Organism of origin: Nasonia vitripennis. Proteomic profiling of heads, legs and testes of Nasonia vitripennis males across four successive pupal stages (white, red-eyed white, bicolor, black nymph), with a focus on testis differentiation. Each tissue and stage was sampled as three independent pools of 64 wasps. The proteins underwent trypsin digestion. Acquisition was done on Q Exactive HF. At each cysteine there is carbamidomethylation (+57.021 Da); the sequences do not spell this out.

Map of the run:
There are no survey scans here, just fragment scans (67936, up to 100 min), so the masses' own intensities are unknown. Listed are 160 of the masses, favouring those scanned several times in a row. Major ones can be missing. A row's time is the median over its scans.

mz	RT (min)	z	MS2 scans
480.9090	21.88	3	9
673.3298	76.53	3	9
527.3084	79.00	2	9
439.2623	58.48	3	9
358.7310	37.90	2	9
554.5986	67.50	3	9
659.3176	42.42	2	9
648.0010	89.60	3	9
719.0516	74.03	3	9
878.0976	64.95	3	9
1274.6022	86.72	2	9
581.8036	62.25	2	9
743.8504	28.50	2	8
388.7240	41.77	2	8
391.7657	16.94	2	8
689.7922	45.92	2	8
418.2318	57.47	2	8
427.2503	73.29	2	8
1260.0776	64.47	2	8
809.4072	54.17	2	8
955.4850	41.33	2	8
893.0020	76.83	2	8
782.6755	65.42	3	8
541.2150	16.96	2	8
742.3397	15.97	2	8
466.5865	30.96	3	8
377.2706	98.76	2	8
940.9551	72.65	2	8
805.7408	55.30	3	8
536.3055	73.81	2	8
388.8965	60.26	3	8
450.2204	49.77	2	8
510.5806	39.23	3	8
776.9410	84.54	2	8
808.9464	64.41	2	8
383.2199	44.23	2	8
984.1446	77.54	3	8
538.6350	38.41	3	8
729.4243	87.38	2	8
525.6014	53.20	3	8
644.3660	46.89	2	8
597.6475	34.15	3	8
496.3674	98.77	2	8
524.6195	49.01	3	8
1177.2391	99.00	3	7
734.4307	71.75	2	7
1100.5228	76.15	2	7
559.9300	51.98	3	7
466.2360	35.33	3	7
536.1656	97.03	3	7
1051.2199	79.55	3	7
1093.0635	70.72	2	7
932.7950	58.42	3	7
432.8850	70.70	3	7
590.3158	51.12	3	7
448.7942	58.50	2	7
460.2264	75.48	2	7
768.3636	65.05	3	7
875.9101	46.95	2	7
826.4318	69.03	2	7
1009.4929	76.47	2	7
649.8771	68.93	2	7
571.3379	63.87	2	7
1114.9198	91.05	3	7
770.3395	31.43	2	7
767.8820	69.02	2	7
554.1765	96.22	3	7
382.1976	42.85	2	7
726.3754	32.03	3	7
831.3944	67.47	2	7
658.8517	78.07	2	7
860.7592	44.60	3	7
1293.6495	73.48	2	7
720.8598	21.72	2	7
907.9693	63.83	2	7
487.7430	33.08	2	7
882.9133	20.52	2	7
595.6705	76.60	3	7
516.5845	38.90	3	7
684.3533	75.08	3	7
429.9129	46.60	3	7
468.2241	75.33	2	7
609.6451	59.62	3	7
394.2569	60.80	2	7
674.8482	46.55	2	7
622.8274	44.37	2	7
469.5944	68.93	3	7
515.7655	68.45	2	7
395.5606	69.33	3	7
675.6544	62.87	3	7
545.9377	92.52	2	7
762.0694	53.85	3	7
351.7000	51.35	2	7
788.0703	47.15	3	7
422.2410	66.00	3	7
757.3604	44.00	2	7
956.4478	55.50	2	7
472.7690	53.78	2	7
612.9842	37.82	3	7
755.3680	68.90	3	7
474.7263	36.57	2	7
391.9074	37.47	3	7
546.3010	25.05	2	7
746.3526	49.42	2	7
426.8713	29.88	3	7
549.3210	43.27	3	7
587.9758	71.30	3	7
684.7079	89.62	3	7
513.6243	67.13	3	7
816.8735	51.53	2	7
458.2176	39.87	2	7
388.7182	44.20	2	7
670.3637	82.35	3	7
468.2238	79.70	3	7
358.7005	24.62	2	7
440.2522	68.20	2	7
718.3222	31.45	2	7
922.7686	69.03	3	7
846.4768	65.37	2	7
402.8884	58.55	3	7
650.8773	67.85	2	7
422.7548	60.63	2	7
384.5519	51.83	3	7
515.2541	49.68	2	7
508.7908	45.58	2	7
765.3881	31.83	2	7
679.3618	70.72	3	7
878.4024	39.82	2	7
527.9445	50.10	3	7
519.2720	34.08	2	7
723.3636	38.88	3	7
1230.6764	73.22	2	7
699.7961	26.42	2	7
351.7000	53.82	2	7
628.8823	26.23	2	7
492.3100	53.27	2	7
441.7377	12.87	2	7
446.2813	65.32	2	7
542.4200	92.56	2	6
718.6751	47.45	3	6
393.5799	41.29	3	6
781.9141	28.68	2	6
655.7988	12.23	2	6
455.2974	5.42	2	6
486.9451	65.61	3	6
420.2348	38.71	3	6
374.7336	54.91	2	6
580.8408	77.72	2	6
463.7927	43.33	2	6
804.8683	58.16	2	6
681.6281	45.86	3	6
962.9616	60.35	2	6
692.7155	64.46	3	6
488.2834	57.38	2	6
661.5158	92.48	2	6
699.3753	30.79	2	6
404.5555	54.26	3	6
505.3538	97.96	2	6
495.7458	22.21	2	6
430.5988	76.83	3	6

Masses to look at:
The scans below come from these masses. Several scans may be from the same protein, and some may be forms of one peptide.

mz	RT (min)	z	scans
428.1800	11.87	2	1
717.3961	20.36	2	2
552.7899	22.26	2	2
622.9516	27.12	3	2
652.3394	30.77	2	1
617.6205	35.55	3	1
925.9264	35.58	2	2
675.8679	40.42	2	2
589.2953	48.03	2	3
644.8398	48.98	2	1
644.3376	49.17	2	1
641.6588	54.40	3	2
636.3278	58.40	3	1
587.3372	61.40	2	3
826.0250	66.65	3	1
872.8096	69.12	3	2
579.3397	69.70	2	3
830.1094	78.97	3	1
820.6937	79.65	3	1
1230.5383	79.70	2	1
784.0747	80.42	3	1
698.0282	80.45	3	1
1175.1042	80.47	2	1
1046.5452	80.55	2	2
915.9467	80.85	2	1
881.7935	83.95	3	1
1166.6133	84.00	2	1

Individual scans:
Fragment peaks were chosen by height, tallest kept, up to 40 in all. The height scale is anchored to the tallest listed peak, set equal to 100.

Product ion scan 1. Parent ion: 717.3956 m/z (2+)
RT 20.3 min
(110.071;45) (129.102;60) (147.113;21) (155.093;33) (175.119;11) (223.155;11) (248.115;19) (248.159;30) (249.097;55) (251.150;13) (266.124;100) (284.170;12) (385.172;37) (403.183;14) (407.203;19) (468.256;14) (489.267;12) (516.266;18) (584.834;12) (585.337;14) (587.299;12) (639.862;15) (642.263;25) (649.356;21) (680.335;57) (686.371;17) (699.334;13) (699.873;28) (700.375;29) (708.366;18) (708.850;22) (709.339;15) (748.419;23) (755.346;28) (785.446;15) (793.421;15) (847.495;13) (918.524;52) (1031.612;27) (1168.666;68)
Assignment: HQHIAVVSTNVTK (0.99)
Protein: Protein ROP (100119538, A0A7M7LJ98)
Fragment assignments: y1 +K 147.113, y2 +T 248.159, y6 649.356, y7 +V 748.419, y8 +V 847.495, y9 +A 918.524, y10 +I 1031.612, y11 +H 1168.666, y11^2 584.834, b2 +HQ 266.124, b3 +H 403.183, b4 +I 516.266, b5 +A 587.299, b6 +V 686.371, b7 +V 785.446, y1-18 129.102, y12-18^2 639.862, b2-18 248.115, b2-17 249.097, b3-18 385.172, int(HI-28) 223.155, int(HI) 251.150, immonium H 110.071, y11^2 iso1 585.337
Probable second peptide in the scan: FNDQHIPDSPHK, charge 2, m/z 717.84; its peaks: y2 284.170, y4 468.256, b5 642.263, y6 680.335, b6 755.346, y7 793.421

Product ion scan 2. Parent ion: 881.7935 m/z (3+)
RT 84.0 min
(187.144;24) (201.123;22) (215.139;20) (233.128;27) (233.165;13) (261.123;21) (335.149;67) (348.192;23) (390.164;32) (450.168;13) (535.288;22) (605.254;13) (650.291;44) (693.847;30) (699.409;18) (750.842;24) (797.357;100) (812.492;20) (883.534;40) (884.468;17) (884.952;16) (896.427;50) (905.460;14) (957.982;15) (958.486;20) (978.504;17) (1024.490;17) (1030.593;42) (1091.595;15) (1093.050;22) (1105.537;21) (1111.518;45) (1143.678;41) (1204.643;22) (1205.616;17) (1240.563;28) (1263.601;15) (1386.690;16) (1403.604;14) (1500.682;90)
Assignment: TLKEINIAFLPYESQVFSLDCR (0.90)
Protein: Protein ROP (100119538, A0A7M7LJ98)
Fragment assignments: y2 +CR 335.149, y5 +SLD 650.291, y6 +F 797.357, y7 +V 896.427, y8 +Q 1024.490, y9 +S 1111.518, y10 +E 1240.563, y12 +PY 1500.682, y12^2 750.842, b2 +TL 215.139, b6 699.409, b7 +I 812.492, b8 +A 883.534, b9 +F 1030.593, b10 +L 1143.678, a2 187.144, int(SL) 201.123, int(PY-28) 233.128, int(PY) 261.123, int(FSL) 348.192, int(PYE) 390.164, int(PYESQ) 605.254

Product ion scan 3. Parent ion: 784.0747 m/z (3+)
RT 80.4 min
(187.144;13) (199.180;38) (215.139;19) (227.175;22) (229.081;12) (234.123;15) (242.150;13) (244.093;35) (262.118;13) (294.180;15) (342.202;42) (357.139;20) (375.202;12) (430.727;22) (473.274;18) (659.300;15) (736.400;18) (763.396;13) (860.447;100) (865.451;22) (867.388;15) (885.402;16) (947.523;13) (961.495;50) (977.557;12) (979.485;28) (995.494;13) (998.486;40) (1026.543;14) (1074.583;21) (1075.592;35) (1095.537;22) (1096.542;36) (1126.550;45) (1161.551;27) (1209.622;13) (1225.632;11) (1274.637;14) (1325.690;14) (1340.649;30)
Assignment: EPLPTM[Oxidation]EAIYLITPSNQSVTK isolated at M+2 (0.85) or another sequence or form (0.15)
Protein: Protein ROP (100119538, A0A7M7LJ98)
Fragment assignments: y7 763.396, y8 +P 860.447, y8^2 430.727, y9 +T 961.495, y10 +I 1074.583, b8 885.402, b9 +I 998.486, b10 +Y 1161.551, b11 +L 1274.637, b8-18 867.388, y10 iso1 1075.592

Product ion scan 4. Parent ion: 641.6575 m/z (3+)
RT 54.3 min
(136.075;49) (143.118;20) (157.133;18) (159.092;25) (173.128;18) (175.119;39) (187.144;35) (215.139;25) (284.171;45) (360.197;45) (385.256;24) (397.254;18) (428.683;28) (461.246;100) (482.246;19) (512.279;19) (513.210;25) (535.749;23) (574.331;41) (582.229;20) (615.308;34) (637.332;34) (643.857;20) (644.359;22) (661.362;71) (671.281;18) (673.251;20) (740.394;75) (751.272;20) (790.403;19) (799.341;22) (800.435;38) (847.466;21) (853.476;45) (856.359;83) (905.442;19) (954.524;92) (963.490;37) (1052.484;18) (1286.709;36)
Assignment: M[Oxidation]HDISAQGITLVEDIHK (0.99)
Protein: Protein ROP (100119538, A0A7M7LJ98)
Fragment assignments: y2 +HK 284.171, y3 +I 397.254, y4 +D 512.279, y6 +VE 740.394, y7 +L 853.476, y8 +T 954.524, b4 513.210, b6 +SA 671.281, b7 +Q 799.341, b8 +G 856.359, b8^2 428.683, b10^2 +IT 535.749, b5-18 582.229, b9-64 905.442, b10-18 1052.484
Probable second peptide in the scan: LATDHVPILYGKDDLPR, charge 3, m/z 641.68; its peaks: y1 175.119, y3 385.256, y5 615.308, b6 637.332, b8 847.466, y8 963.490, y11 1286.709

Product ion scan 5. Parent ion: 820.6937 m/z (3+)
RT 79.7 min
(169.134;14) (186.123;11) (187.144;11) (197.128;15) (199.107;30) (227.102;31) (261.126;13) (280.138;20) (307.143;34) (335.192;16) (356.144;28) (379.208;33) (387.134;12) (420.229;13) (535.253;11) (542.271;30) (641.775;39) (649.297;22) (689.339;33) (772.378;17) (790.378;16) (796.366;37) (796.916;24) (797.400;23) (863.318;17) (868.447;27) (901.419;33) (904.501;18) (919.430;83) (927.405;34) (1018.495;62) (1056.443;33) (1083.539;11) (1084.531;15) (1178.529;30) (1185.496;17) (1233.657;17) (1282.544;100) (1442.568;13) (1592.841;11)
Assignment: AAHVYFTEVCPEEMFNDICK (0.99)
Protein: Protein ROP (100119538, A0A7M7LJ98)
Fragment assignments: y2 +CK 307.143, y3 +I 420.229, y4 +D 535.253, y5 +N 649.297, y6 +F 796.366, y7 +M 927.405, y8 +E 1056.443, y9 +E 1185.496, y10 +P 1282.544, y10^2 641.775, y11 +C 1442.568, b3 +AAH 280.138, b4 +V 379.208, b5 +Y 542.271, b6 +F 689.339, b7 +T 790.378, b8 +E 919.430, b9 +V 1018.495, b10 +C 1178.529, b7-18 772.378, b8-18 901.419, int(PE-28) 199.107, int(PE) 227.102, int(PEE) 356.144, int(CPE) 387.134

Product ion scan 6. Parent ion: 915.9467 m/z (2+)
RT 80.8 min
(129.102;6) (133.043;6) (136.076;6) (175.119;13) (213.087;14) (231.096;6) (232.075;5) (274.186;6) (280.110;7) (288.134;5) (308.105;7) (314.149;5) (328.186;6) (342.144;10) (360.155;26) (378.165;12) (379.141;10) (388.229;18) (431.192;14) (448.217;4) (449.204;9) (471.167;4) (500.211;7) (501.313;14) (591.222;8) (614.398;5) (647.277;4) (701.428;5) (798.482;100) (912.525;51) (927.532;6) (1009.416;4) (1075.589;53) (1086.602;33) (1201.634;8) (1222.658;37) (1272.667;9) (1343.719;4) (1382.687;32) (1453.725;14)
Assignment: ETFACFYNPSLINVR (0.99)
Protein: Protein ROP (100119538, A0A7M7LJ98)
Fragment assignments: y1 +R 175.119, y2 +V 274.186, y3 +N 388.229, y4 +I 501.313, y5 +L 614.398, y6 +S 701.428, y7 +P 798.482, y8 +N 912.525, y9 +Y 1075.589, y10 +F 1222.658, y11 +C 1382.687, y12 +A 1453.725, b2 +ET 231.096, b3 +F 378.165, b4 +A 449.204, b2-18 213.087, b3-18 360.155, b4-18 431.192, b5-18 591.222, int(AC) 232.075, int(CF-28) 280.110, int(CF) 308.105, int(FAC) 379.141, int(CFY) 471.167, immonium C(cam) 133.043, immonium Y 136.076

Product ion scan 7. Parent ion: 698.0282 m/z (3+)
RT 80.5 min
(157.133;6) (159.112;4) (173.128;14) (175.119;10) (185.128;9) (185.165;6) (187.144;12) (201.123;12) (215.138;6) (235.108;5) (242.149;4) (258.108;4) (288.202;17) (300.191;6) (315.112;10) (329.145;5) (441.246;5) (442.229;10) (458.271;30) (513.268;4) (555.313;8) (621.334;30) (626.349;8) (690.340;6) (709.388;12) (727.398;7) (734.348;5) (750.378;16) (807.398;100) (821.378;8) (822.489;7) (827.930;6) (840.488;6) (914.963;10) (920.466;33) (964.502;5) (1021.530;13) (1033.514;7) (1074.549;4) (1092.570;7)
Assignment: IAEQIATLCATLGEYPSVR (0.99)
Protein: Protein ROP (100119538, A0A7M7LJ98)
Fragment assignments: y1 +R 175.119, y4 +PSV 458.271, y5 +Y 621.334, y6 +E 750.378, y7 +G 807.398, y9 +TL 1021.530, y10 +A 1092.570, b2 +IA 185.128, b4 +EQ 442.229, b5 +I 555.313, b6 +A 626.349, b7 +T 727.398, b8 +L 840.488, y4-17 441.246, y10-18 1074.549, b7-18 709.388, a2 157.133, int(TL-28) 187.144, int(TL) 215.138, int(QI) 242.149, int(EQ) 258.108, int(AEQ) 329.145

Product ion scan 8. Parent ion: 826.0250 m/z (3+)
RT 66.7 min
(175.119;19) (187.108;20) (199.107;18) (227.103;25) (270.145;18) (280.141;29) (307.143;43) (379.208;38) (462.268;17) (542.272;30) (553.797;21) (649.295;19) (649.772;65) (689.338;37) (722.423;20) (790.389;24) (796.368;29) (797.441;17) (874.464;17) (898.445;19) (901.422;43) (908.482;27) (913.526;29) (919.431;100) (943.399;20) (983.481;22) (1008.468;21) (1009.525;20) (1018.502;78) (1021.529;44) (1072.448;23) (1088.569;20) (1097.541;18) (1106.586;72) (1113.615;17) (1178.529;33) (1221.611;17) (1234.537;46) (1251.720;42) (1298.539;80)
Compared with scan 5, this peptide measures about 15.99 Da heavier. Recurring here: scan 5's b6, b7, b8, b9, b10, y2, y5 and y6. Moved by the same mass, divided by the ion's charge: scan 5's y7 to 943.399, y8 to 1072.448, y10 to 1298.539, y10^2 to 649.772.
Assignment: AAHVYFTEVCPEEM[Oxidation]FNDICK (0.99)
Protein: Protein ROP (100119538, A0A7M7LJ98)
Fragment assignments: y2 +CK 307.143, y5 +NDI 649.295, y6 +F 796.368, y7 +M[Oxidation] 943.399, y8 +E 1072.448, y10 +PE 1298.539, y10^2 649.772, b3 +AAH 280.141, b4 +V 379.208, b5 +Y 542.272, b6 +F 689.338, b7 +T 790.389, b8 +E 919.431, b9 +V 1018.502, b10 +C 1178.529, y10-64 1234.537, b8-18 901.422, int(PE-28) 199.107, int(PE) 227.103

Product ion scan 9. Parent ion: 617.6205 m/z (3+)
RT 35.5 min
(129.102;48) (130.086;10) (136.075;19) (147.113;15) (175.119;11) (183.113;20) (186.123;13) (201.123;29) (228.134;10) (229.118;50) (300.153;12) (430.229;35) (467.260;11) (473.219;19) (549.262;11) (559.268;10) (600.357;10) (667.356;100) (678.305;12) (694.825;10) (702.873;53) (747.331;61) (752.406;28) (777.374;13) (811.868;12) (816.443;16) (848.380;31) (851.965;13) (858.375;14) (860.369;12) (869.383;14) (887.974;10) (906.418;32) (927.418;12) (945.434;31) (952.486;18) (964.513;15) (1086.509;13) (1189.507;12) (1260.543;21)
Assignment: LDAYKADEPTMGEGPEK (0.99)
Protein: Protein ROP (100119538, A0A7M7LJ98)
Fragment assignments: y1 +K 147.113, y4 +GPE 430.229, y5 +E 559.268, y7 +MG 747.331, y8 +T 848.380, y9 +P 945.434, y9^2 473.219, y11 +DE 1189.507, y12 +A 1260.543, y13^2 +K 694.825, y15^2 +AY 811.868, y16^2 +D 869.383, b2 +LD 229.118, b3 +A 300.153, b7 777.374, b8 +E 906.418, y1-18 129.102, y1-17 130.086, y9-18 927.418, b10-18 1086.509, a2 201.123, immonium Y 136.075

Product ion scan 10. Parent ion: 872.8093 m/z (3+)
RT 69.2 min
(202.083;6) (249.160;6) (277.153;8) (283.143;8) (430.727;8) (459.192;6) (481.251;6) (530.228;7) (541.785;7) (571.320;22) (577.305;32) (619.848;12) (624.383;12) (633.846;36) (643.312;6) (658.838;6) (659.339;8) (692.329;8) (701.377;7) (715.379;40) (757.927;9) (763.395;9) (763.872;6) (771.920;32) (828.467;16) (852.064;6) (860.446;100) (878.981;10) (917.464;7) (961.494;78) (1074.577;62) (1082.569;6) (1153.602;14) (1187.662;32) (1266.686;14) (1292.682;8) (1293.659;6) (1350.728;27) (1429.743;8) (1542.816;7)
Assignment: KREPLPTMEAIYLITPSNQSVTK (0.90)
Protein: Protein ROP (100119538, A0A7M7LJ98)
Fragment assignments: y7 763.395, y8 +P 860.446, y8^2 430.727, y9 +T 961.494, y9^2 481.251, y10 +I 1074.577, y11 +L 1187.662, y12 +Y 1350.728, b5 624.383, b9 1082.569, b9^2 541.785, b10 +A 1153.602, b10^2 577.305, b11 +I 1266.686, b11^2 633.846, b12 +Y 1429.743, b12^2 715.379, b13^2 +L 771.920, b14^2 +I 828.467, b15^2 +T 878.981, y6-17 659.339, int(SN) 202.083, int(IY-28) 249.160, int(IY) 277.153, int(PTME) 459.192, int(PTMEA) 530.228, int(PTMEAI) 643.312

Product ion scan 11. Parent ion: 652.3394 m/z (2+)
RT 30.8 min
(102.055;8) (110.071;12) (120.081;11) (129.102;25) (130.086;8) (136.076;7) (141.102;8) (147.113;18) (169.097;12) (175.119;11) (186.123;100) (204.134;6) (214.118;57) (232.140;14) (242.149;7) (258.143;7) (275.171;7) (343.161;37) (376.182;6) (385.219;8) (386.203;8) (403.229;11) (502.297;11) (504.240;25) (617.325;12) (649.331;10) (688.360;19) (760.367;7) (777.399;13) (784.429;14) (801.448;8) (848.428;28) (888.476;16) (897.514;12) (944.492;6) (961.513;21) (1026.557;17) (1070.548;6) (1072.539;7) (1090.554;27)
Assignment: NVELAQM[Oxidation]VQQK (0.99)
Protein: Protein ROP (100119538, A0A7M7LJ98)
Fragment assignments: y1 +K 147.113, y2 +Q 275.171, y3 +Q 403.229, y4 +V 502.297, y5 +M[Oxidation] 649.331, y7 +AQ 848.428, y8 +L 961.513, y9 +E 1090.554, b2 +NV 214.118, b3 +E 343.161, y1-18 129.102, y1-17 130.086, y2-17 258.143, y3-18 385.219, y3-17 386.203, y6-17 760.367, y7-64 784.429, y8-64 897.514, y8-17 944.492, y9-64 1026.557, y9-18 1072.539, a2 186.123, immonium E 102.055
Probable second peptide in the scan: GNNESLAIGAGDGK, charge 2, m/z 651.82; its peaks: y2 204.134, y4 376.182, y6 504.240, y7 617.325, y8 688.360, y9 801.448, y10 888.476

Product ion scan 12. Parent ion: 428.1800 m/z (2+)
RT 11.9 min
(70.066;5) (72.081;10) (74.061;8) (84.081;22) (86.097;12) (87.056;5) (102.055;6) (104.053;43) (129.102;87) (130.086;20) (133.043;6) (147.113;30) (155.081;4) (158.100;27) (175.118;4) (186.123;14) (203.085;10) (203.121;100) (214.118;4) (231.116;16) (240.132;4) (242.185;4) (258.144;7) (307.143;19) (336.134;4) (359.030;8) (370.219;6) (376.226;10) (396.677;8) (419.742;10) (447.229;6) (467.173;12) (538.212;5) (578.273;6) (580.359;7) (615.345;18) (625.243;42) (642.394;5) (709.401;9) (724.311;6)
Assignment: MVSACCK (0.99)
Protein: Protein ROP (100119538, A0A7M7LJ98)
Fragment assignments: y1 +K 147.113, y2 +C 307.143, y3 +C 467.173, y4 +A 538.212, y5 +S 625.243, y6 +V 724.311, b2 +MV 231.116, y1-18 129.102, y1-17 130.086, a2 203.121, int(VSA-18) 240.132, int(VSA) 258.144, immonium V 72.081, immonium K-17 84.081, immonium M 104.053, immonium C(cam) 133.043
Probable second peptide in the scan: NVRPLEK, charge 2, m/z 428.26; its peaks: b2 214.118, b3 370.219, b5 580.359, y5 642.394, b6 709.401

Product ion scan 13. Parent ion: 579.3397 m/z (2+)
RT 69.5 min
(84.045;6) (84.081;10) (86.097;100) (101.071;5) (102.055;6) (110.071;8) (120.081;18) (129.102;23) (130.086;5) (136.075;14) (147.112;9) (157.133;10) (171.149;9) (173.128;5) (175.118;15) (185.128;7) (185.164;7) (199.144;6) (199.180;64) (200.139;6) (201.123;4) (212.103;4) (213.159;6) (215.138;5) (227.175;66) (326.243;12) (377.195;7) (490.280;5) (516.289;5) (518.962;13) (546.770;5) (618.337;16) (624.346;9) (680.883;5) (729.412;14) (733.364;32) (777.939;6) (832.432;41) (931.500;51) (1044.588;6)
Assignment: ILVVDQLAMR (0.99)
Protein: Protein ROP (100119538, A0A7M7LJ98)
Fragment assignments: y1 +R 175.118, y3 +AM 377.195, y4 +L 490.280, y5 +Q 618.337, y6 +D 733.364, y7 +V 832.432, y8 +V 931.500, y9 +L 1044.588, b2 +IL 227.175, b3 +V 326.243, a2 199.180, int(LA-28) 157.133, int(VV-28) 171.149, int(LA) 185.128, int(LV-28) 185.164, int(VV) 199.144, int(LV) 213.159, immonium Q-17 84.045, immonium L/I 86.097, immonium Q 101.071

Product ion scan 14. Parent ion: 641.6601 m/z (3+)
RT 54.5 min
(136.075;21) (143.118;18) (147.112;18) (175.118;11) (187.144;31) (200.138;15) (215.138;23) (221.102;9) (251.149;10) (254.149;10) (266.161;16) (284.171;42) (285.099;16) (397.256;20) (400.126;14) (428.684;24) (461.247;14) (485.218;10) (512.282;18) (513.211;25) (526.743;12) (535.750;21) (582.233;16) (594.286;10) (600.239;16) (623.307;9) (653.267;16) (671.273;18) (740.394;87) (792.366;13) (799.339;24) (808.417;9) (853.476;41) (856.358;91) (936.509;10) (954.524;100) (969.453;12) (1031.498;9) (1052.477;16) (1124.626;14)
Same precursor as scan 4 and at about the same time. Recurring here: scan 4's b8^2, b10^2, y2, y3, y4, y6, y7 and y8.
Assignment: M[Oxidation]HDISAQGITLVEDIHK (0.98)
Protein: Protein ROP (100119538, A0A7M7LJ98)
Fragment assignments: y1 +K 147.112, y2 +H 284.171, y3 +I 397.256, y4 +D 512.282, y6 +VE 740.394, y7 +L 853.476, y8 +T 954.524, y10 +GI 1124.626, b2 +M[Oxidation]H 285.099, b3 +D 400.126, b4 +I 513.211, b5 +S 600.239, b6 +A 671.273, b7 +Q 799.339, b8 +G 856.358, b8^2 428.684, b9 +I 969.453, b9^2 485.218, b10^2 +T 535.750, y2-18 266.161, y5-18 623.307, y8-18 936.509, b2-64 221.102, b5-18 582.233, b6-18 653.267, b8-64 792.366, b10-18 1052.477, b10-18^2 526.743, int(IT-28) 187.144, int(IT) 215.138, int(IH) 251.149

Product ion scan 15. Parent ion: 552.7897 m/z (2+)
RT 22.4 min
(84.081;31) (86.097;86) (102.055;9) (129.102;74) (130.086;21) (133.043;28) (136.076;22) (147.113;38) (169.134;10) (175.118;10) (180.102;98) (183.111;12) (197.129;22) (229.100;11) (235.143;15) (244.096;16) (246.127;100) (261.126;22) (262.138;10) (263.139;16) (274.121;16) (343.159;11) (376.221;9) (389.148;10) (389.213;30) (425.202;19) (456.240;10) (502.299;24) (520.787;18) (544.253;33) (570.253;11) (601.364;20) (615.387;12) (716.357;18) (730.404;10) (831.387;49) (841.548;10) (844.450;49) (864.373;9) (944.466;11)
Assignment: IM[Oxidation]NEVINQK (0.99)
Protein: Protein ROP (100119538, A0A7M7LJ98)
Fragment assignments: y1 +K 147.113, y3 +NQ 389.213, y4 +I 502.299, y5 +V 601.364, y6 +E 730.404, y7 +N 844.450, b2 +IM[Oxidation] 261.126, b6 716.357, y1-18 129.102, y1-17 130.086, b2-64 197.129, precursor-64^2 520.787, int(NEV) 343.159, immonium K-17 84.081, immonium L/I 86.097, immonium E 102.055
Probable second peptide in the scan: CLDYKYDK, charge 2, m/z 552.75; its peaks: y2 262.138, b2 274.121, b3 389.148, y3 425.202, y6 831.387, y7 944.466

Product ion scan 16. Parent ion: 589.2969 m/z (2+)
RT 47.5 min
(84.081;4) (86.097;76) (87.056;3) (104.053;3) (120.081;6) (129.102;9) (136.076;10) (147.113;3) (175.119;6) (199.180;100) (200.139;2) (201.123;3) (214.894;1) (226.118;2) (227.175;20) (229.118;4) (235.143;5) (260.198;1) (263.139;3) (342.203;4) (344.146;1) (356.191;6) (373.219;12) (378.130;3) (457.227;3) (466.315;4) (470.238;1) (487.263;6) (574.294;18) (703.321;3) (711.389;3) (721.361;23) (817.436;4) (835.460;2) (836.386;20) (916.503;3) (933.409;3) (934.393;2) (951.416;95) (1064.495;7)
Assignment: LIDDFSNPTR (0.99)
Protein: Protein ROP (100119538, A0A7M7LJ98)
Fragment assignments: y1 +R 175.119, y3 +PT 373.219, y4 +N 487.263, y5 +S 574.294, y6 +F 721.361, y7 +D 836.386, y8 +D 951.416, y9 +I 1064.495, b2 +LI 227.175, b3 +D 342.203, b4 +D 457.227, y3-17 356.191, y4-17 470.238, y8-18 933.409, y8-17 934.393, a2 199.180, int(ID-28) 201.123, int(ID) 229.118, int(IDD) 344.146, int(DDF) 378.130, immonium L/I 86.097, immonium N 87.056, immonium F 120.081

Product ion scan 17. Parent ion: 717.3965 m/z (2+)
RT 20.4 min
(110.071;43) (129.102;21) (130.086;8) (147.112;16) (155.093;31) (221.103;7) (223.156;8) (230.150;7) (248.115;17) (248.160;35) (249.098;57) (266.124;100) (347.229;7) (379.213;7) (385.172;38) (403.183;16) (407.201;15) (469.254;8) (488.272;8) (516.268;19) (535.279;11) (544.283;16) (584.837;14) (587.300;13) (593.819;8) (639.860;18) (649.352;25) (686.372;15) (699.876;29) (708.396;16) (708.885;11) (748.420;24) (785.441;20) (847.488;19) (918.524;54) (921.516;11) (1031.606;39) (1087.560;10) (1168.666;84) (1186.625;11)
The same precursor as scan 1 and at about the same time. Recurring here: that scan's y2, y6, y7, y8, y9, y10, y11 and y11^2.
Assignment: HQHIAVVSTNVTK (0.99)
Protein: Protein ROP (100119538, A0A7M7LJ98)
Fragment assignments: y1 +K 147.112, y2 +T 248.160, y3 +V 347.229, y6 +STN 649.352, y7 +V 748.420, y8 +V 847.488, y9 +A 918.524, y10 +I 1031.606, y11 +H 1168.666, y11^2 584.837, b2 +HQ 266.124, b3 +H 403.183, b4 +I 516.268, b5 +A 587.300, b6 +V 686.372, b7 +V 785.441, b10 +STN 1087.560, b10^2 544.283, b11 +V 1186.625, b11^2 593.819, y1-18 129.102, y1-17 130.086, y2-18 230.150, y12-18^2 639.860, b2-18 248.115, b2-17 249.098, b3-18 385.172, b10-18^2 535.279, a4 488.272, precursor-18^2 708.396, precursor-17^2 708.885, immonium H 110.071

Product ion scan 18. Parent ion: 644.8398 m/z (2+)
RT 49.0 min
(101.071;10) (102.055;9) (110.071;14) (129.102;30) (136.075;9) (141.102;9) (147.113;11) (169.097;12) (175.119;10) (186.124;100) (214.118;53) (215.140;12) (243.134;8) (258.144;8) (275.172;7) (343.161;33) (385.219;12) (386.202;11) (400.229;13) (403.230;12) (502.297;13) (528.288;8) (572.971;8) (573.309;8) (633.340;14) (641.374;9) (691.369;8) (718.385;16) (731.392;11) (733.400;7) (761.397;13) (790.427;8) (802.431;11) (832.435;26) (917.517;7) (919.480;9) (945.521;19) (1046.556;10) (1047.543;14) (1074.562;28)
Assignment: NVELAQMVQQK isolated at M+1 (0.99)
Protein: Protein ROP (100119538, A0A7M7LJ98)
Fragment assignments: y1 +K 147.113, y2 +Q 275.172, y3 +Q 403.230, y4 +V 502.297, y5 +M 633.340, y6 +Q 761.397, y7 +A 832.435, y8 +L 945.521, y9 +E 1074.562, b2 +NV 214.118, b3 +E 343.161, y1-18 129.102, y2-17 258.144, y3-18 385.219, y3-17 386.202, a2 186.124, int(EL-28) 215.140, int(EL) 243.134, immonium Q 101.071, immonium E 102.055

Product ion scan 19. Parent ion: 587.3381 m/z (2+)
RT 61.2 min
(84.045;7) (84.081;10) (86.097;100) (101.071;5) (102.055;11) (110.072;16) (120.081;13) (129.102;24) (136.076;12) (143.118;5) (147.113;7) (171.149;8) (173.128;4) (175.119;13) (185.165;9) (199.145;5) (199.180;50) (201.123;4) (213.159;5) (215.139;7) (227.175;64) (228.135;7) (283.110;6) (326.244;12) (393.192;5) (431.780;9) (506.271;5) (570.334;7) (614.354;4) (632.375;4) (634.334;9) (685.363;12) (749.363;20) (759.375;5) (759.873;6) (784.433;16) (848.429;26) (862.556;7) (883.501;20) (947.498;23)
Relative to scan 13, this peptide measures about 16.00 Da heavier. The peaks in common include that scan's b2, b3 and y1. Shifted by that mass: that scan's y3 to 393.192, y4 to 506.271, y5 to 634.334, y6 to 749.363, y7 to 848.429.
Assignment: ILVVDQLAM[Oxidation]R (0.99)
Protein: Protein ROP (100119538, A0A7M7LJ98)
Fragment assignments: y1 +R 175.119, y3 +AM[Oxidation] 393.192, y4 +L 506.271, y5 +Q 634.334, y6 +D 749.363, y7 +V 848.429, y8 +V 947.498, b2 +IL 227.175, b3 +V 326.244, y5-64 570.334, y6-64 685.363, y7-64 784.433, y8-64 883.501, a2 199.180, int(VV-28) 171.149, int(LV-28) 185.165, int(VV) 199.145, int(LV) 213.159, immonium Q-17 84.045, immonium L/I 86.097, immonium Q 101.071

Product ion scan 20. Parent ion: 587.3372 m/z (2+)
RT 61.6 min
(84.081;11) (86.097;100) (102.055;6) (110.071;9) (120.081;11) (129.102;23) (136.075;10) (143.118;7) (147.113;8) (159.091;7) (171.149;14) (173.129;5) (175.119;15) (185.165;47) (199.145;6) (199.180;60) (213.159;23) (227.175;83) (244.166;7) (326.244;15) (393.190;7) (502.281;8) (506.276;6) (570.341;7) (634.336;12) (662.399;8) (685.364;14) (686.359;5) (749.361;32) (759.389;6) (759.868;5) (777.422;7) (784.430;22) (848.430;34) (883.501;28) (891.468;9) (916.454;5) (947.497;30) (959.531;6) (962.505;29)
Same precursor as scan 19 and at about the same time. The peaks in common include that scan's b3, y1, y3, y4, y5, y6, y7 and y8.
Assignment: ILVVDQLAM[Oxidation]R (0.99)
Protein: Protein ROP (100119538, A0A7M7LJ98)
Fragment assignments: y1 +R 175.119, y3 +AM[Oxidation] 393.190, y4 +L 506.276, y5 +Q 634.336, y6 +D 749.361, y7 +V 848.430, y8 +V 947.497, b2 +IL 227.175, b3 +V 326.244, y6-64 685.364, y7-64 784.430, y8-64 883.501, a2 199.180, int(VV-28) 171.149, int(LV-28) 185.165, int(VV) 199.145, int(LV) 213.159, immonium L/I 86.097

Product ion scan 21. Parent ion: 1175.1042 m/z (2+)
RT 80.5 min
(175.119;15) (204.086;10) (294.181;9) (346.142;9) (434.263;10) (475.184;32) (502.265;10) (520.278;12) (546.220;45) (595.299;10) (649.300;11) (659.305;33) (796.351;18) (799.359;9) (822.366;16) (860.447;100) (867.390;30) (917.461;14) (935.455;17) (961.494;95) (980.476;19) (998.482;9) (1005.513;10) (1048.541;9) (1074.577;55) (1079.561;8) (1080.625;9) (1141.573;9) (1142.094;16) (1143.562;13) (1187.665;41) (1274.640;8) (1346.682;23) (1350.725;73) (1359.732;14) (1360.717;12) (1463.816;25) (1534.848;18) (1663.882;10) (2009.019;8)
Assignment: EPLPTM[Oxidation]EAIYLITPSNQSVTK isolated at M+1 (0.99)
Protein: Protein ROP (100119538, A0A7M7LJ98)
Fragment assignments: y4 434.263, y8 860.447, y9 +T 961.494, y10 +I 1074.577, y11 +L 1187.665, y12 +Y 1350.725, y13 +I 1463.816, y14 +A 1534.848, y15 +E 1663.882, y18 +PTM[Oxidation] 2009.019, b9 998.482, b11 +YL 1274.640, b5-18 520.278, b7-18 796.351, b8-18 867.390, b9-18 980.476, int(PTM[Oxidation]) 346.142, int(PTM[Oxidation]E) 475.184, int(PTM[Oxidation]EA) 546.220, int(PTM[Oxidation]EAI) 659.305

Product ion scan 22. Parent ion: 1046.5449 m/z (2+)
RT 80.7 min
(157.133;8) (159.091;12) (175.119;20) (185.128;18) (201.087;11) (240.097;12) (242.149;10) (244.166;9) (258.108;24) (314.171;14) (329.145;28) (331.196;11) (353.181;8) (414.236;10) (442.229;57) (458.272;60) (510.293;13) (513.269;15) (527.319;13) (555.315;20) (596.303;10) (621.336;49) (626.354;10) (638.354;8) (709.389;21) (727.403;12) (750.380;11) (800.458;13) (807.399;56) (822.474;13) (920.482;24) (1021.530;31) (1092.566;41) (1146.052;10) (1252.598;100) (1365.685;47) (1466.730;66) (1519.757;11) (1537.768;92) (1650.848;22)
The same neutral mass as scan 7, in a different charge state and at about the same time. The peaks in common include scan 7's b7, y1, y4, y5, y6, y7, y9 and y10.
Assignment: IAEQIATLCATLGEYPSVR (0.99)
Protein: Protein ROP (100119538, A0A7M7LJ98)
Fragment assignments: y1 +R 175.119, y4 +PSV 458.272, y5 +Y 621.336, y6 +E 750.380, y7 +G 807.399, y8 +L 920.482, y9 +T 1021.530, y10 +A 1092.566, y11 +C 1252.598, y12 +L 1365.685, y13 +T 1466.730, y14 +A 1537.768, y15 +I 1650.848, b2 +IA 185.128, b3 +E 314.171, b4 +Q 442.229, b5 +I 555.315, b6 +A 626.354, b7 +T 727.403, y14-18 1519.757, b7-18 709.389, b8-18 822.474, a2 157.133, a4 414.236, a5 527.319, int(AE) 201.087, int(EQ-18) 240.097, int(QI) 242.149, int(EQ) 258.108, int(AEQ) 329.145

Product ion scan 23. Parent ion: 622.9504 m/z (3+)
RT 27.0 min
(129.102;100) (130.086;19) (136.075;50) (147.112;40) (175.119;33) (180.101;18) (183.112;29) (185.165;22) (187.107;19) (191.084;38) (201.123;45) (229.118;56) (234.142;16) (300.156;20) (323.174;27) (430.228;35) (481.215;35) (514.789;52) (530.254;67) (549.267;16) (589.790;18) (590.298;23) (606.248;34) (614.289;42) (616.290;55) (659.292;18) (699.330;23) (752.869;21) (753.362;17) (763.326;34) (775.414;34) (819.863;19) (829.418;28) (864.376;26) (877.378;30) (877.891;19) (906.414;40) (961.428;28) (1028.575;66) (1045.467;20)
Relative to scan 9, the neutral mass is about 15.99 Da heavier. The peaks in common include scan 9's b2, b3, b8, y1 and y4. Moved by the same mass, divided by the ion's charge: that scan's y7 to 763.326, y8 to 864.376, y9 to 961.428, y9^2 to 481.215, y15^2 to 819.863.
Assignment: LDAYKADEPTM[Oxidation]GEGPEK (0.99)
Protein: Protein ROP (100119538, A0A7M7LJ98)
Fragment assignments: y1 +K 147.112, y3^2 +PE 187.107, y4 +G 430.228, y6 +GE 616.290, y7 +M[Oxidation] 763.326, y8 +T 864.376, y9 +P 961.428, y9^2 481.215, y15^2 819.863, y16^2 +D 877.378, b2 +LD 229.118, b3 +A 300.156, b8 906.414, y1-18 129.102, y1-17 130.086, y7-64 699.330, a2 201.123, immonium Y 136.075

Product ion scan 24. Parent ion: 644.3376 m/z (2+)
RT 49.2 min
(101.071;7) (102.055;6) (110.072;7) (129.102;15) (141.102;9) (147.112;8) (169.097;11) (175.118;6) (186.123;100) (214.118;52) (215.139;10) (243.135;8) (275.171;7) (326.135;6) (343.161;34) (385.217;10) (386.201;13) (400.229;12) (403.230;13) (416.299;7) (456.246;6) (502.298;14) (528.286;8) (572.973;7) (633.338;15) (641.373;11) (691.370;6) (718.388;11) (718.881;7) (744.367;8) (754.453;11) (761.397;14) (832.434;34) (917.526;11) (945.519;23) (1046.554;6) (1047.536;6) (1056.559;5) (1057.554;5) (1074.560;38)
Compared with scan 11, this peptide measures about 16.00 Da lighter. Recurring here: that scan's b2, b3, y1, y2, y3 and y4. Moved by the same mass: that scan's y5 to 633.338, y7 to 832.434, y8 to 945.519, y9 to 1074.560.
Assignment: NVELAQMVQQK (0.99)
Protein: Protein ROP (100119538, A0A7M7LJ98)
Fragment assignments: y1 +K 147.112, y2 +Q 275.171, y3 +Q 403.230, y4 +V 502.298, y5 +M 633.338, y6 +Q 761.397, y7 +A 832.434, y8 +L 945.519, y9 +E 1074.560, b2 +NV 214.118, b3 +E 343.161, b4 +L 456.246, y1-18 129.102, y3-18 385.217, y3-17 386.201, y6-17 744.367, y9-18 1056.559, b3-17 326.135, a2 186.123, int(EL-28) 215.139, int(EL) 243.135, immonium Q 101.071, immonium E 102.055, y9-18 iso1 1057.554

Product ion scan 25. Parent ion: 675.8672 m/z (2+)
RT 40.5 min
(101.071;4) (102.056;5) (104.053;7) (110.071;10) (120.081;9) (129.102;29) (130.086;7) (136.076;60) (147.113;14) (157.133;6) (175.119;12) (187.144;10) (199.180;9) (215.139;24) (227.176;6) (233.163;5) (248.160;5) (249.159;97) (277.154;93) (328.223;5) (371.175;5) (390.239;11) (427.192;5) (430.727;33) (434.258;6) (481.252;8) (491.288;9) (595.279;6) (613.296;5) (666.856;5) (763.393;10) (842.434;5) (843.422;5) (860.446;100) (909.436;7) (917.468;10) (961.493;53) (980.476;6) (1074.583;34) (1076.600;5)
Relative to scan 10, this peptide measures about 1265.69 Da lighter. Recurring here: scan 10's y7, y8, y8^2, y9, y9^2 and y10.
Assignment: YLITPSNQSVTK (0.99)
Protein: Protein ROP (100119538, A0A7M7LJ98)
Fragment assignments: y1 +K 147.113, y2 +T 248.160, y4 +SV 434.258, y7 +SNQ 763.393, y8 +P 860.446, y8^2 430.727, y9 +T 961.493, y9^2 481.252, y10 +I 1074.583, b2 +YL 277.154, b3 +I 390.239, b4 +T 491.288, b8 917.468, y1-18 129.102, y1-17 130.086, y8-18 842.434, y8-17 843.422, a2 249.159, precursor-18^2 666.856, int(IT-28) 187.144, int(LI-28) 199.180, int(IT) 215.139, int(LI) 227.176, int(LIT) 328.223, int(PSNQ) 427.192, int(PSNQSV) 613.296, immonium Q 101.071, immonium Y 136.076

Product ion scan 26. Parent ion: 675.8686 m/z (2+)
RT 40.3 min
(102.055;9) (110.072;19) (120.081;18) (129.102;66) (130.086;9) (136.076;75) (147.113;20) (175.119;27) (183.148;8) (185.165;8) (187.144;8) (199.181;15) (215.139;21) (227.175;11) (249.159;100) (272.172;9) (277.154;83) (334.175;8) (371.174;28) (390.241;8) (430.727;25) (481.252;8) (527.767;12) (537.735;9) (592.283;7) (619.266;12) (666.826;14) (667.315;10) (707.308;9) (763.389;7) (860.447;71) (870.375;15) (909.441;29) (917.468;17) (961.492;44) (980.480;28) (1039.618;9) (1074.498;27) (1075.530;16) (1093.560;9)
The same precursor as scan 25 and at about the same time. Recurring here: scan 25's b3, b8, y1, y7, y8, y8^2, y9 and y9^2.
Assignment: YLITPSNQSVTK (0.99)
Protein: Protein ROP (100119538, A0A7M7LJ98)
Fragment assignments: y1 +K 147.113, y7 763.389, y8 +P 860.447, y8^2 430.727, y9 +T 961.492, y9^2 481.252, b2 +YL 277.154, b3 +I 390.241, b8 917.468, y1-18 129.102, y1-17 130.086, a2 249.159, int(IT-28) 187.144, int(LI-28) 199.181, int(IT) 215.139, int(LI) 227.175, immonium Y 136.076

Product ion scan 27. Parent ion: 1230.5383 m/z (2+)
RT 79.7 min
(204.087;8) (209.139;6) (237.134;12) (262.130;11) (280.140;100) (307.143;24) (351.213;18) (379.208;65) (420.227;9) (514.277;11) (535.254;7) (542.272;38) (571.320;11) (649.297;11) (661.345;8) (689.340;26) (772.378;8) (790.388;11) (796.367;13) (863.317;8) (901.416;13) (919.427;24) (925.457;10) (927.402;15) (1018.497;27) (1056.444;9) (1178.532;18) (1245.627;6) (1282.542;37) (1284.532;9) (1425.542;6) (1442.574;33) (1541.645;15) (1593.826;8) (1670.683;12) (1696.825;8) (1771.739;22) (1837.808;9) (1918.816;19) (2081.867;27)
The same neutral mass as scan 5, at another charge and at about the same time. The peaks in common include that scan's y3, y4, y5, y6, y7, y8, y10 and y11.
Assignment: AAHVYFTEVCPEEMFNDICK (0.99)
Protein: Protein ROP (100119538, A0A7M7LJ98)
Fragment assignments: y2 +CK 307.143, y3 +I 420.227, y4 +D 535.254, y5 +N 649.297, y6 +F 796.367, y7 +M 927.402, y8 +E 1056.444, y10 +PE 1282.542, y11 +C 1442.574, y12 +V 1541.645, y13 +E 1670.683, y14 +T 1771.739, y15 +F 1918.816, y16 +Y 2081.867, b3 +AAH 280.140, b4 +V 379.208, b5 +Y 542.272, b6 +F 689.340, b7 +T 790.388, b8 +E 919.427, b9 +V 1018.497, b10 +C 1178.532, y11-17 1425.542, b3-18 262.130, b7-18 772.378, b8-18 901.416, a4 351.213, a5 514.277, a6 661.345, int(HV-28) 209.139, int(HV) 237.134

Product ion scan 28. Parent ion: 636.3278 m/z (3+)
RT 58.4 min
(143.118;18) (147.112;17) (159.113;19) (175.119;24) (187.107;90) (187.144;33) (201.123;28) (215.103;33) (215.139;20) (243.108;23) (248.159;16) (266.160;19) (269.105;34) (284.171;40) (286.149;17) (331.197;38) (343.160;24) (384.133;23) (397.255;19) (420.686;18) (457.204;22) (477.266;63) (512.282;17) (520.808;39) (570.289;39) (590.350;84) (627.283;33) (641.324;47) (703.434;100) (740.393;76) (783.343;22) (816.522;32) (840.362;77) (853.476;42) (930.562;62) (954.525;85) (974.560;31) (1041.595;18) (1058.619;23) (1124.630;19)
Relative to scan 4, the neutral mass is about 15.99 Da lighter. Recurring here: that scan's y2, y3, y4, y6, y7 and y8. Moved by the same mass, divided by the ion's charge: that scan's b7 to 783.343, b8 to 840.362, b8^2 to 420.686.
Assignment: MHDISAQGITLVEDIHK (0.99)
Protein: Protein ROP (100119538, A0A7M7LJ98)
Fragment assignments: y1 +K 147.112, y2 +H 284.171, y3 +I 397.255, y4 +D 512.282, y5 +E 641.324, y6 +V 740.393, y7 +L 853.476, y8 +T 954.525, y10 +GI 1124.630, b2 +MH 269.105, b3 +D 384.133, b7 783.343, b8 +G 840.362, b8^2 420.686, y2-18 266.160
Probable second peptide in the scan: DVQNLIITQTK, charge 2, m/z 636.86; its peaks: b2 215.103, y2 248.159, b3 343.160, b4 457.204, y4 477.266, b5 570.289, y5 590.350, y6 703.434, y7 816.522, y8 930.562, y9 1058.619

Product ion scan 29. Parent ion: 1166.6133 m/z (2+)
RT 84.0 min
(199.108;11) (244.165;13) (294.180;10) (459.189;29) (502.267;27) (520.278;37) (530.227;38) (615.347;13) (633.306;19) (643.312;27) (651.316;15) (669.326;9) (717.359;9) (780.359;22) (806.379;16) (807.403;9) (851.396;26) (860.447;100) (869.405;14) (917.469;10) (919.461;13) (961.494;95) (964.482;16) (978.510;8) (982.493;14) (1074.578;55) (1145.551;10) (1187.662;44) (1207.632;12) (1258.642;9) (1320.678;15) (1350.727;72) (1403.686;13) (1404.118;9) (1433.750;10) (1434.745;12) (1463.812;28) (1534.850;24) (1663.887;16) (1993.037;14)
Against scan 10, this peptide measures about 284.19 Da lighter. Recurring here: scan 10's y8, y9, y10, y11 and y12. Moved by the same mass: scan 10's b10 to 869.405 (b8 here), b11 to 982.493 (b9 here), b12 to 1145.551 (b10 here).
Assignment: EPLPTMEAIYLITPSNQSVTK (0.90)
Protein: Protein ROP (100119538, A0A7M7LJ98)
Fragment assignments: y8 860.447, y9 +T 961.494, y10 +I 1074.578, y11 +L 1187.662, y12 +Y 1350.727, y13 +I 1463.812, y14 +A 1534.850, y15 +E 1663.887, y18 +PTM 1993.037, b6 669.326, b8 +EA 869.405, b9 +I 982.493, b10 +Y 1145.551, b11 +L 1258.642, b5-18 520.278, b6-18 651.316, b7-18 780.359, b8-18 851.396, b9-18 964.482, a2 199.108, int(PTME) 459.189, int(PTMEA) 530.227, int(PTMEAI) 643.312

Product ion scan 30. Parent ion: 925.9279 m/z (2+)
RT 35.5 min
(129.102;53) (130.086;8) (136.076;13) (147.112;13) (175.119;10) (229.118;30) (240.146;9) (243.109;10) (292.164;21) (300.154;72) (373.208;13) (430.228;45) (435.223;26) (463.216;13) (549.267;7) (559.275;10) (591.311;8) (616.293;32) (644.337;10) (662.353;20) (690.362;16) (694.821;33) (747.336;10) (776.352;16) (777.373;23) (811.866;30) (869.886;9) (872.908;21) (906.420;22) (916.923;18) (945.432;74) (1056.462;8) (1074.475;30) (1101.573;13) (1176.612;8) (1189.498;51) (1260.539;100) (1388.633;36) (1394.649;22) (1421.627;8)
Same neutral mass as scan 9, at another charge and at about the same time. Shared peaks include scan 9's y4, y5, y7, y9, y11, y12, y13^2 and y15^2.
Assignment: LDAYKADEPTMGEGPEK (0.99)
Protein: Protein ROP (100119538, A0A7M7LJ98)
Fragment assignments: y1 +K 147.112, y3 +PE 373.208, y4 +G 430.228, y5 +E 559.275, y6 +G 616.293, y7 +M 747.336, y9 +PT 945.432, y10 +E 1074.475, y11 +D 1189.498, y12 +A 1260.539, y13 +K 1388.633, y13^2 694.821, y14^2 +Y 776.352, y15^2 +A 811.866, b2 +LD 229.118, b3 +A 300.154, b4 +Y 463.216, b5 +K 591.311, b6 +A 662.353, b7 +D 777.373, b8 +E 906.420, b13 1421.627, y1-18 129.102, y1-17 130.086, y10-18 1056.462, b6-18 644.337, a4 435.223, precursor-18^2 916.923, int(YK) 292.164, immonium Y 136.076

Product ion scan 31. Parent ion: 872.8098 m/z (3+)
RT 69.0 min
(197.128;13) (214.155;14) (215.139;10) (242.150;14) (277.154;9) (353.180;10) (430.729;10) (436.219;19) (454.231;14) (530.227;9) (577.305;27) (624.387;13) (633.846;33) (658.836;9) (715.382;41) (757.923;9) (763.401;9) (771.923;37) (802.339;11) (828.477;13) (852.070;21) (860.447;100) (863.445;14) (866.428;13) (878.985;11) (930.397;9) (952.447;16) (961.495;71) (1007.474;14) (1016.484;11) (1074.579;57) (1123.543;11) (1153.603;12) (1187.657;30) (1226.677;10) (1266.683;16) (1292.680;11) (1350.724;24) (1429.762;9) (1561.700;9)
Same precursor as scan 10 and at about the same time. Shared peaks include scan 10's b15^2, y7, y8, y8^2, y9, y10, y11 and y12.
Assignment: KREPLPTMEAIYLITPSNQSVTK (0.90)
Protein: Protein ROP (100119538, A0A7M7LJ98)
Fragment assignments: y7 763.401, y8 +P 860.447, y8^2 430.729, y9 +T 961.495, y10 +I 1074.579, y11 +L 1187.657, y12 +Y 1350.724, b5 624.387, b10 1153.603, b10^2 577.305, b11 +I 1266.683, b11^2 633.846, b12 +Y 1429.762, b12^2 715.382, b13^2 +L 771.923, b15^2 +IT 878.985, int(IT-18) 197.128, int(IT) 215.139, int(IY) 277.154, int(PTMEA) 530.227

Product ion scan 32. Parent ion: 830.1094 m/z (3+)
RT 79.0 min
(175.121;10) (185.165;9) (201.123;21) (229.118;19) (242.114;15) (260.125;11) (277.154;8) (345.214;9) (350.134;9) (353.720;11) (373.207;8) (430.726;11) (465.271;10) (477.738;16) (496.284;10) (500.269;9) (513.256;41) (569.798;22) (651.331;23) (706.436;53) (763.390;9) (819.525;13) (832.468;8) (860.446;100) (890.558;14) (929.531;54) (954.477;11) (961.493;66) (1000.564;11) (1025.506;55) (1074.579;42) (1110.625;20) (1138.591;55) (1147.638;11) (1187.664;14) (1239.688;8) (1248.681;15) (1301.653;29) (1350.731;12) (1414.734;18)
Against scan 10, the neutral mass is about 128.10 Da lighter. The peaks in common include scan 10's y7, y8, y8^2, y9, y10, y11 and y12. Moved by the same mass, divided by the ion's charge: that scan's b5 to 496.284 (b4 here), b9 to 954.477 (b8 here), b9^2 to 477.738 (b8^2 here), b10 to 1025.506 (b9 here), b10^2 to 513.256 (b9^2 here).
Assignment: REPLPTMEAIYLITPSNQSVTK (0.90)
Protein: Protein ROP (100119538, A0A7M7LJ98)
Fragment assignments: y7 763.390, y8 +P 860.446, y8^2 430.726, y9 +T 961.493, y10 +I 1074.579, y11 +L 1187.664, y12 +Y 1350.731, b4 496.284, b8 954.477, b8^2 477.738, b9 +A 1025.506, b9^2 513.256, b10 +I 1138.591, b10^2 569.798, b11 +Y 1301.653, b11^2 651.331, b12 +L 1414.734, int(VT) 201.123, int(IY) 277.154
Probable second peptide in the scan: VETGILKPGM[Oxidation]VVTFAPAALTTEVK, charge 3, m/z 830.13; its peaks: b2 229.118, b5 500.269, y9 929.531, y10 1000.564, y11 1147.638, y12 1248.681

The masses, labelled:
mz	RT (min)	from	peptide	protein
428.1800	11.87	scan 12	MVSACCK	Protein ROP (A0A7M7LJ98)
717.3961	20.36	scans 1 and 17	HQHIAVVSTNVTK	Protein ROP (A0A7M7LJ98)
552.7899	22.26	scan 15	IM[Oxidation]NEVINQK	Protein ROP (A0A7M7LJ98)
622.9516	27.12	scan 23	LDAYKADEPTM[Oxidation]GEGPEK	Protein ROP (A0A7M7LJ98)
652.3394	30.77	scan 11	NVELAQM[Oxidation]VQQK	Protein ROP (A0A7M7LJ98)
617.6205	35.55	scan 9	LDAYKADEPTMGEGPEK	Protein ROP (A0A7M7LJ98)
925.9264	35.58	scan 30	LDAYKADEPTMGEGPEK	Protein ROP (A0A7M7LJ98)
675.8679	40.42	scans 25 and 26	YLITPSNQSVTK	Protein ROP (A0A7M7LJ98)
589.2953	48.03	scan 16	LIDDFSNPTR	Protein ROP (A0A7M7LJ98)
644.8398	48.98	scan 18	NVELAQMVQQK isolated at M+1	Protein ROP (A0A7M7LJ98)
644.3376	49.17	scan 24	NVELAQMVQQK	Protein ROP (A0A7M7LJ98)
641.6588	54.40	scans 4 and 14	M[Oxidation]HDISAQGITLVEDIHK	Protein ROP (A0A7M7LJ98)
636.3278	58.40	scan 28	MHDISAQGITLVEDIHK	Protein ROP (A0A7M7LJ98)
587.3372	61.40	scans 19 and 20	ILVVDQLAM[Oxidation]R	Protein ROP (A0A7M7LJ98)
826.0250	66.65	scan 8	AAHVYFTEVCPEEM[Oxidation]FNDICK	Protein ROP (A0A7M7LJ98)
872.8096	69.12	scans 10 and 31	KREPLPTMEAIYLITPSNQSVTK	Protein ROP (A0A7M7LJ98)
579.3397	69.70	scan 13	ILVVDQLAMR	Protein ROP (A0A7M7LJ98)
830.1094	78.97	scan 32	REPLPTMEAIYLITPSNQSVTK	Protein ROP (A0A7M7LJ98)
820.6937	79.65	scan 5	AAHVYFTEVCPEEMFNDICK	Protein ROP (A0A7M7LJ98)
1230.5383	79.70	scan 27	AAHVYFTEVCPEEMFNDICK	Protein ROP (A0A7M7LJ98)
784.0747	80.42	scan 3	EPLPTM[Oxidation]EAIYLITPSNQSVTK isolated at M+2	Protein ROP (A0A7M7LJ98)
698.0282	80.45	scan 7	IAEQIATLCATLGEYPSVR	Protein ROP (A0A7M7LJ98)
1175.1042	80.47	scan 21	EPLPTM[Oxidation]EAIYLITPSNQSVTK isolated at M+1	Protein ROP (A0A7M7LJ98)
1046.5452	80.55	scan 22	IAEQIATLCATLGEYPSVR	Protein ROP (A0A7M7LJ98)
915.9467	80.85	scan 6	ETFACFYNPSLINVR	Protein ROP (A0A7M7LJ98)
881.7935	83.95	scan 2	TLKEINIAFLPYESQVFSLDCR	Protein ROP (A0A7M7LJ98)
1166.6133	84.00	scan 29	EPLPTMEAIYLITPSNQSVTK	Protein ROP (A0A7M7LJ98)

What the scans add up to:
- Scans 1, 2, 3, 4, 5, 6, 7, 8, 9, 10, 11, 12, 13, 14, 15, 16, 17, 18, 19, 20, 21, 22, 23, 24, 25, 26, 27, 28, 29, 30, 31 and 32: 16 peptides of Protein ROP (100119538, A0A7M7LJ98). These scans cover residues 11-19, 30-96, 101-120, 129-165, 172-190, 198-225 and 293-305 of its 591 residues.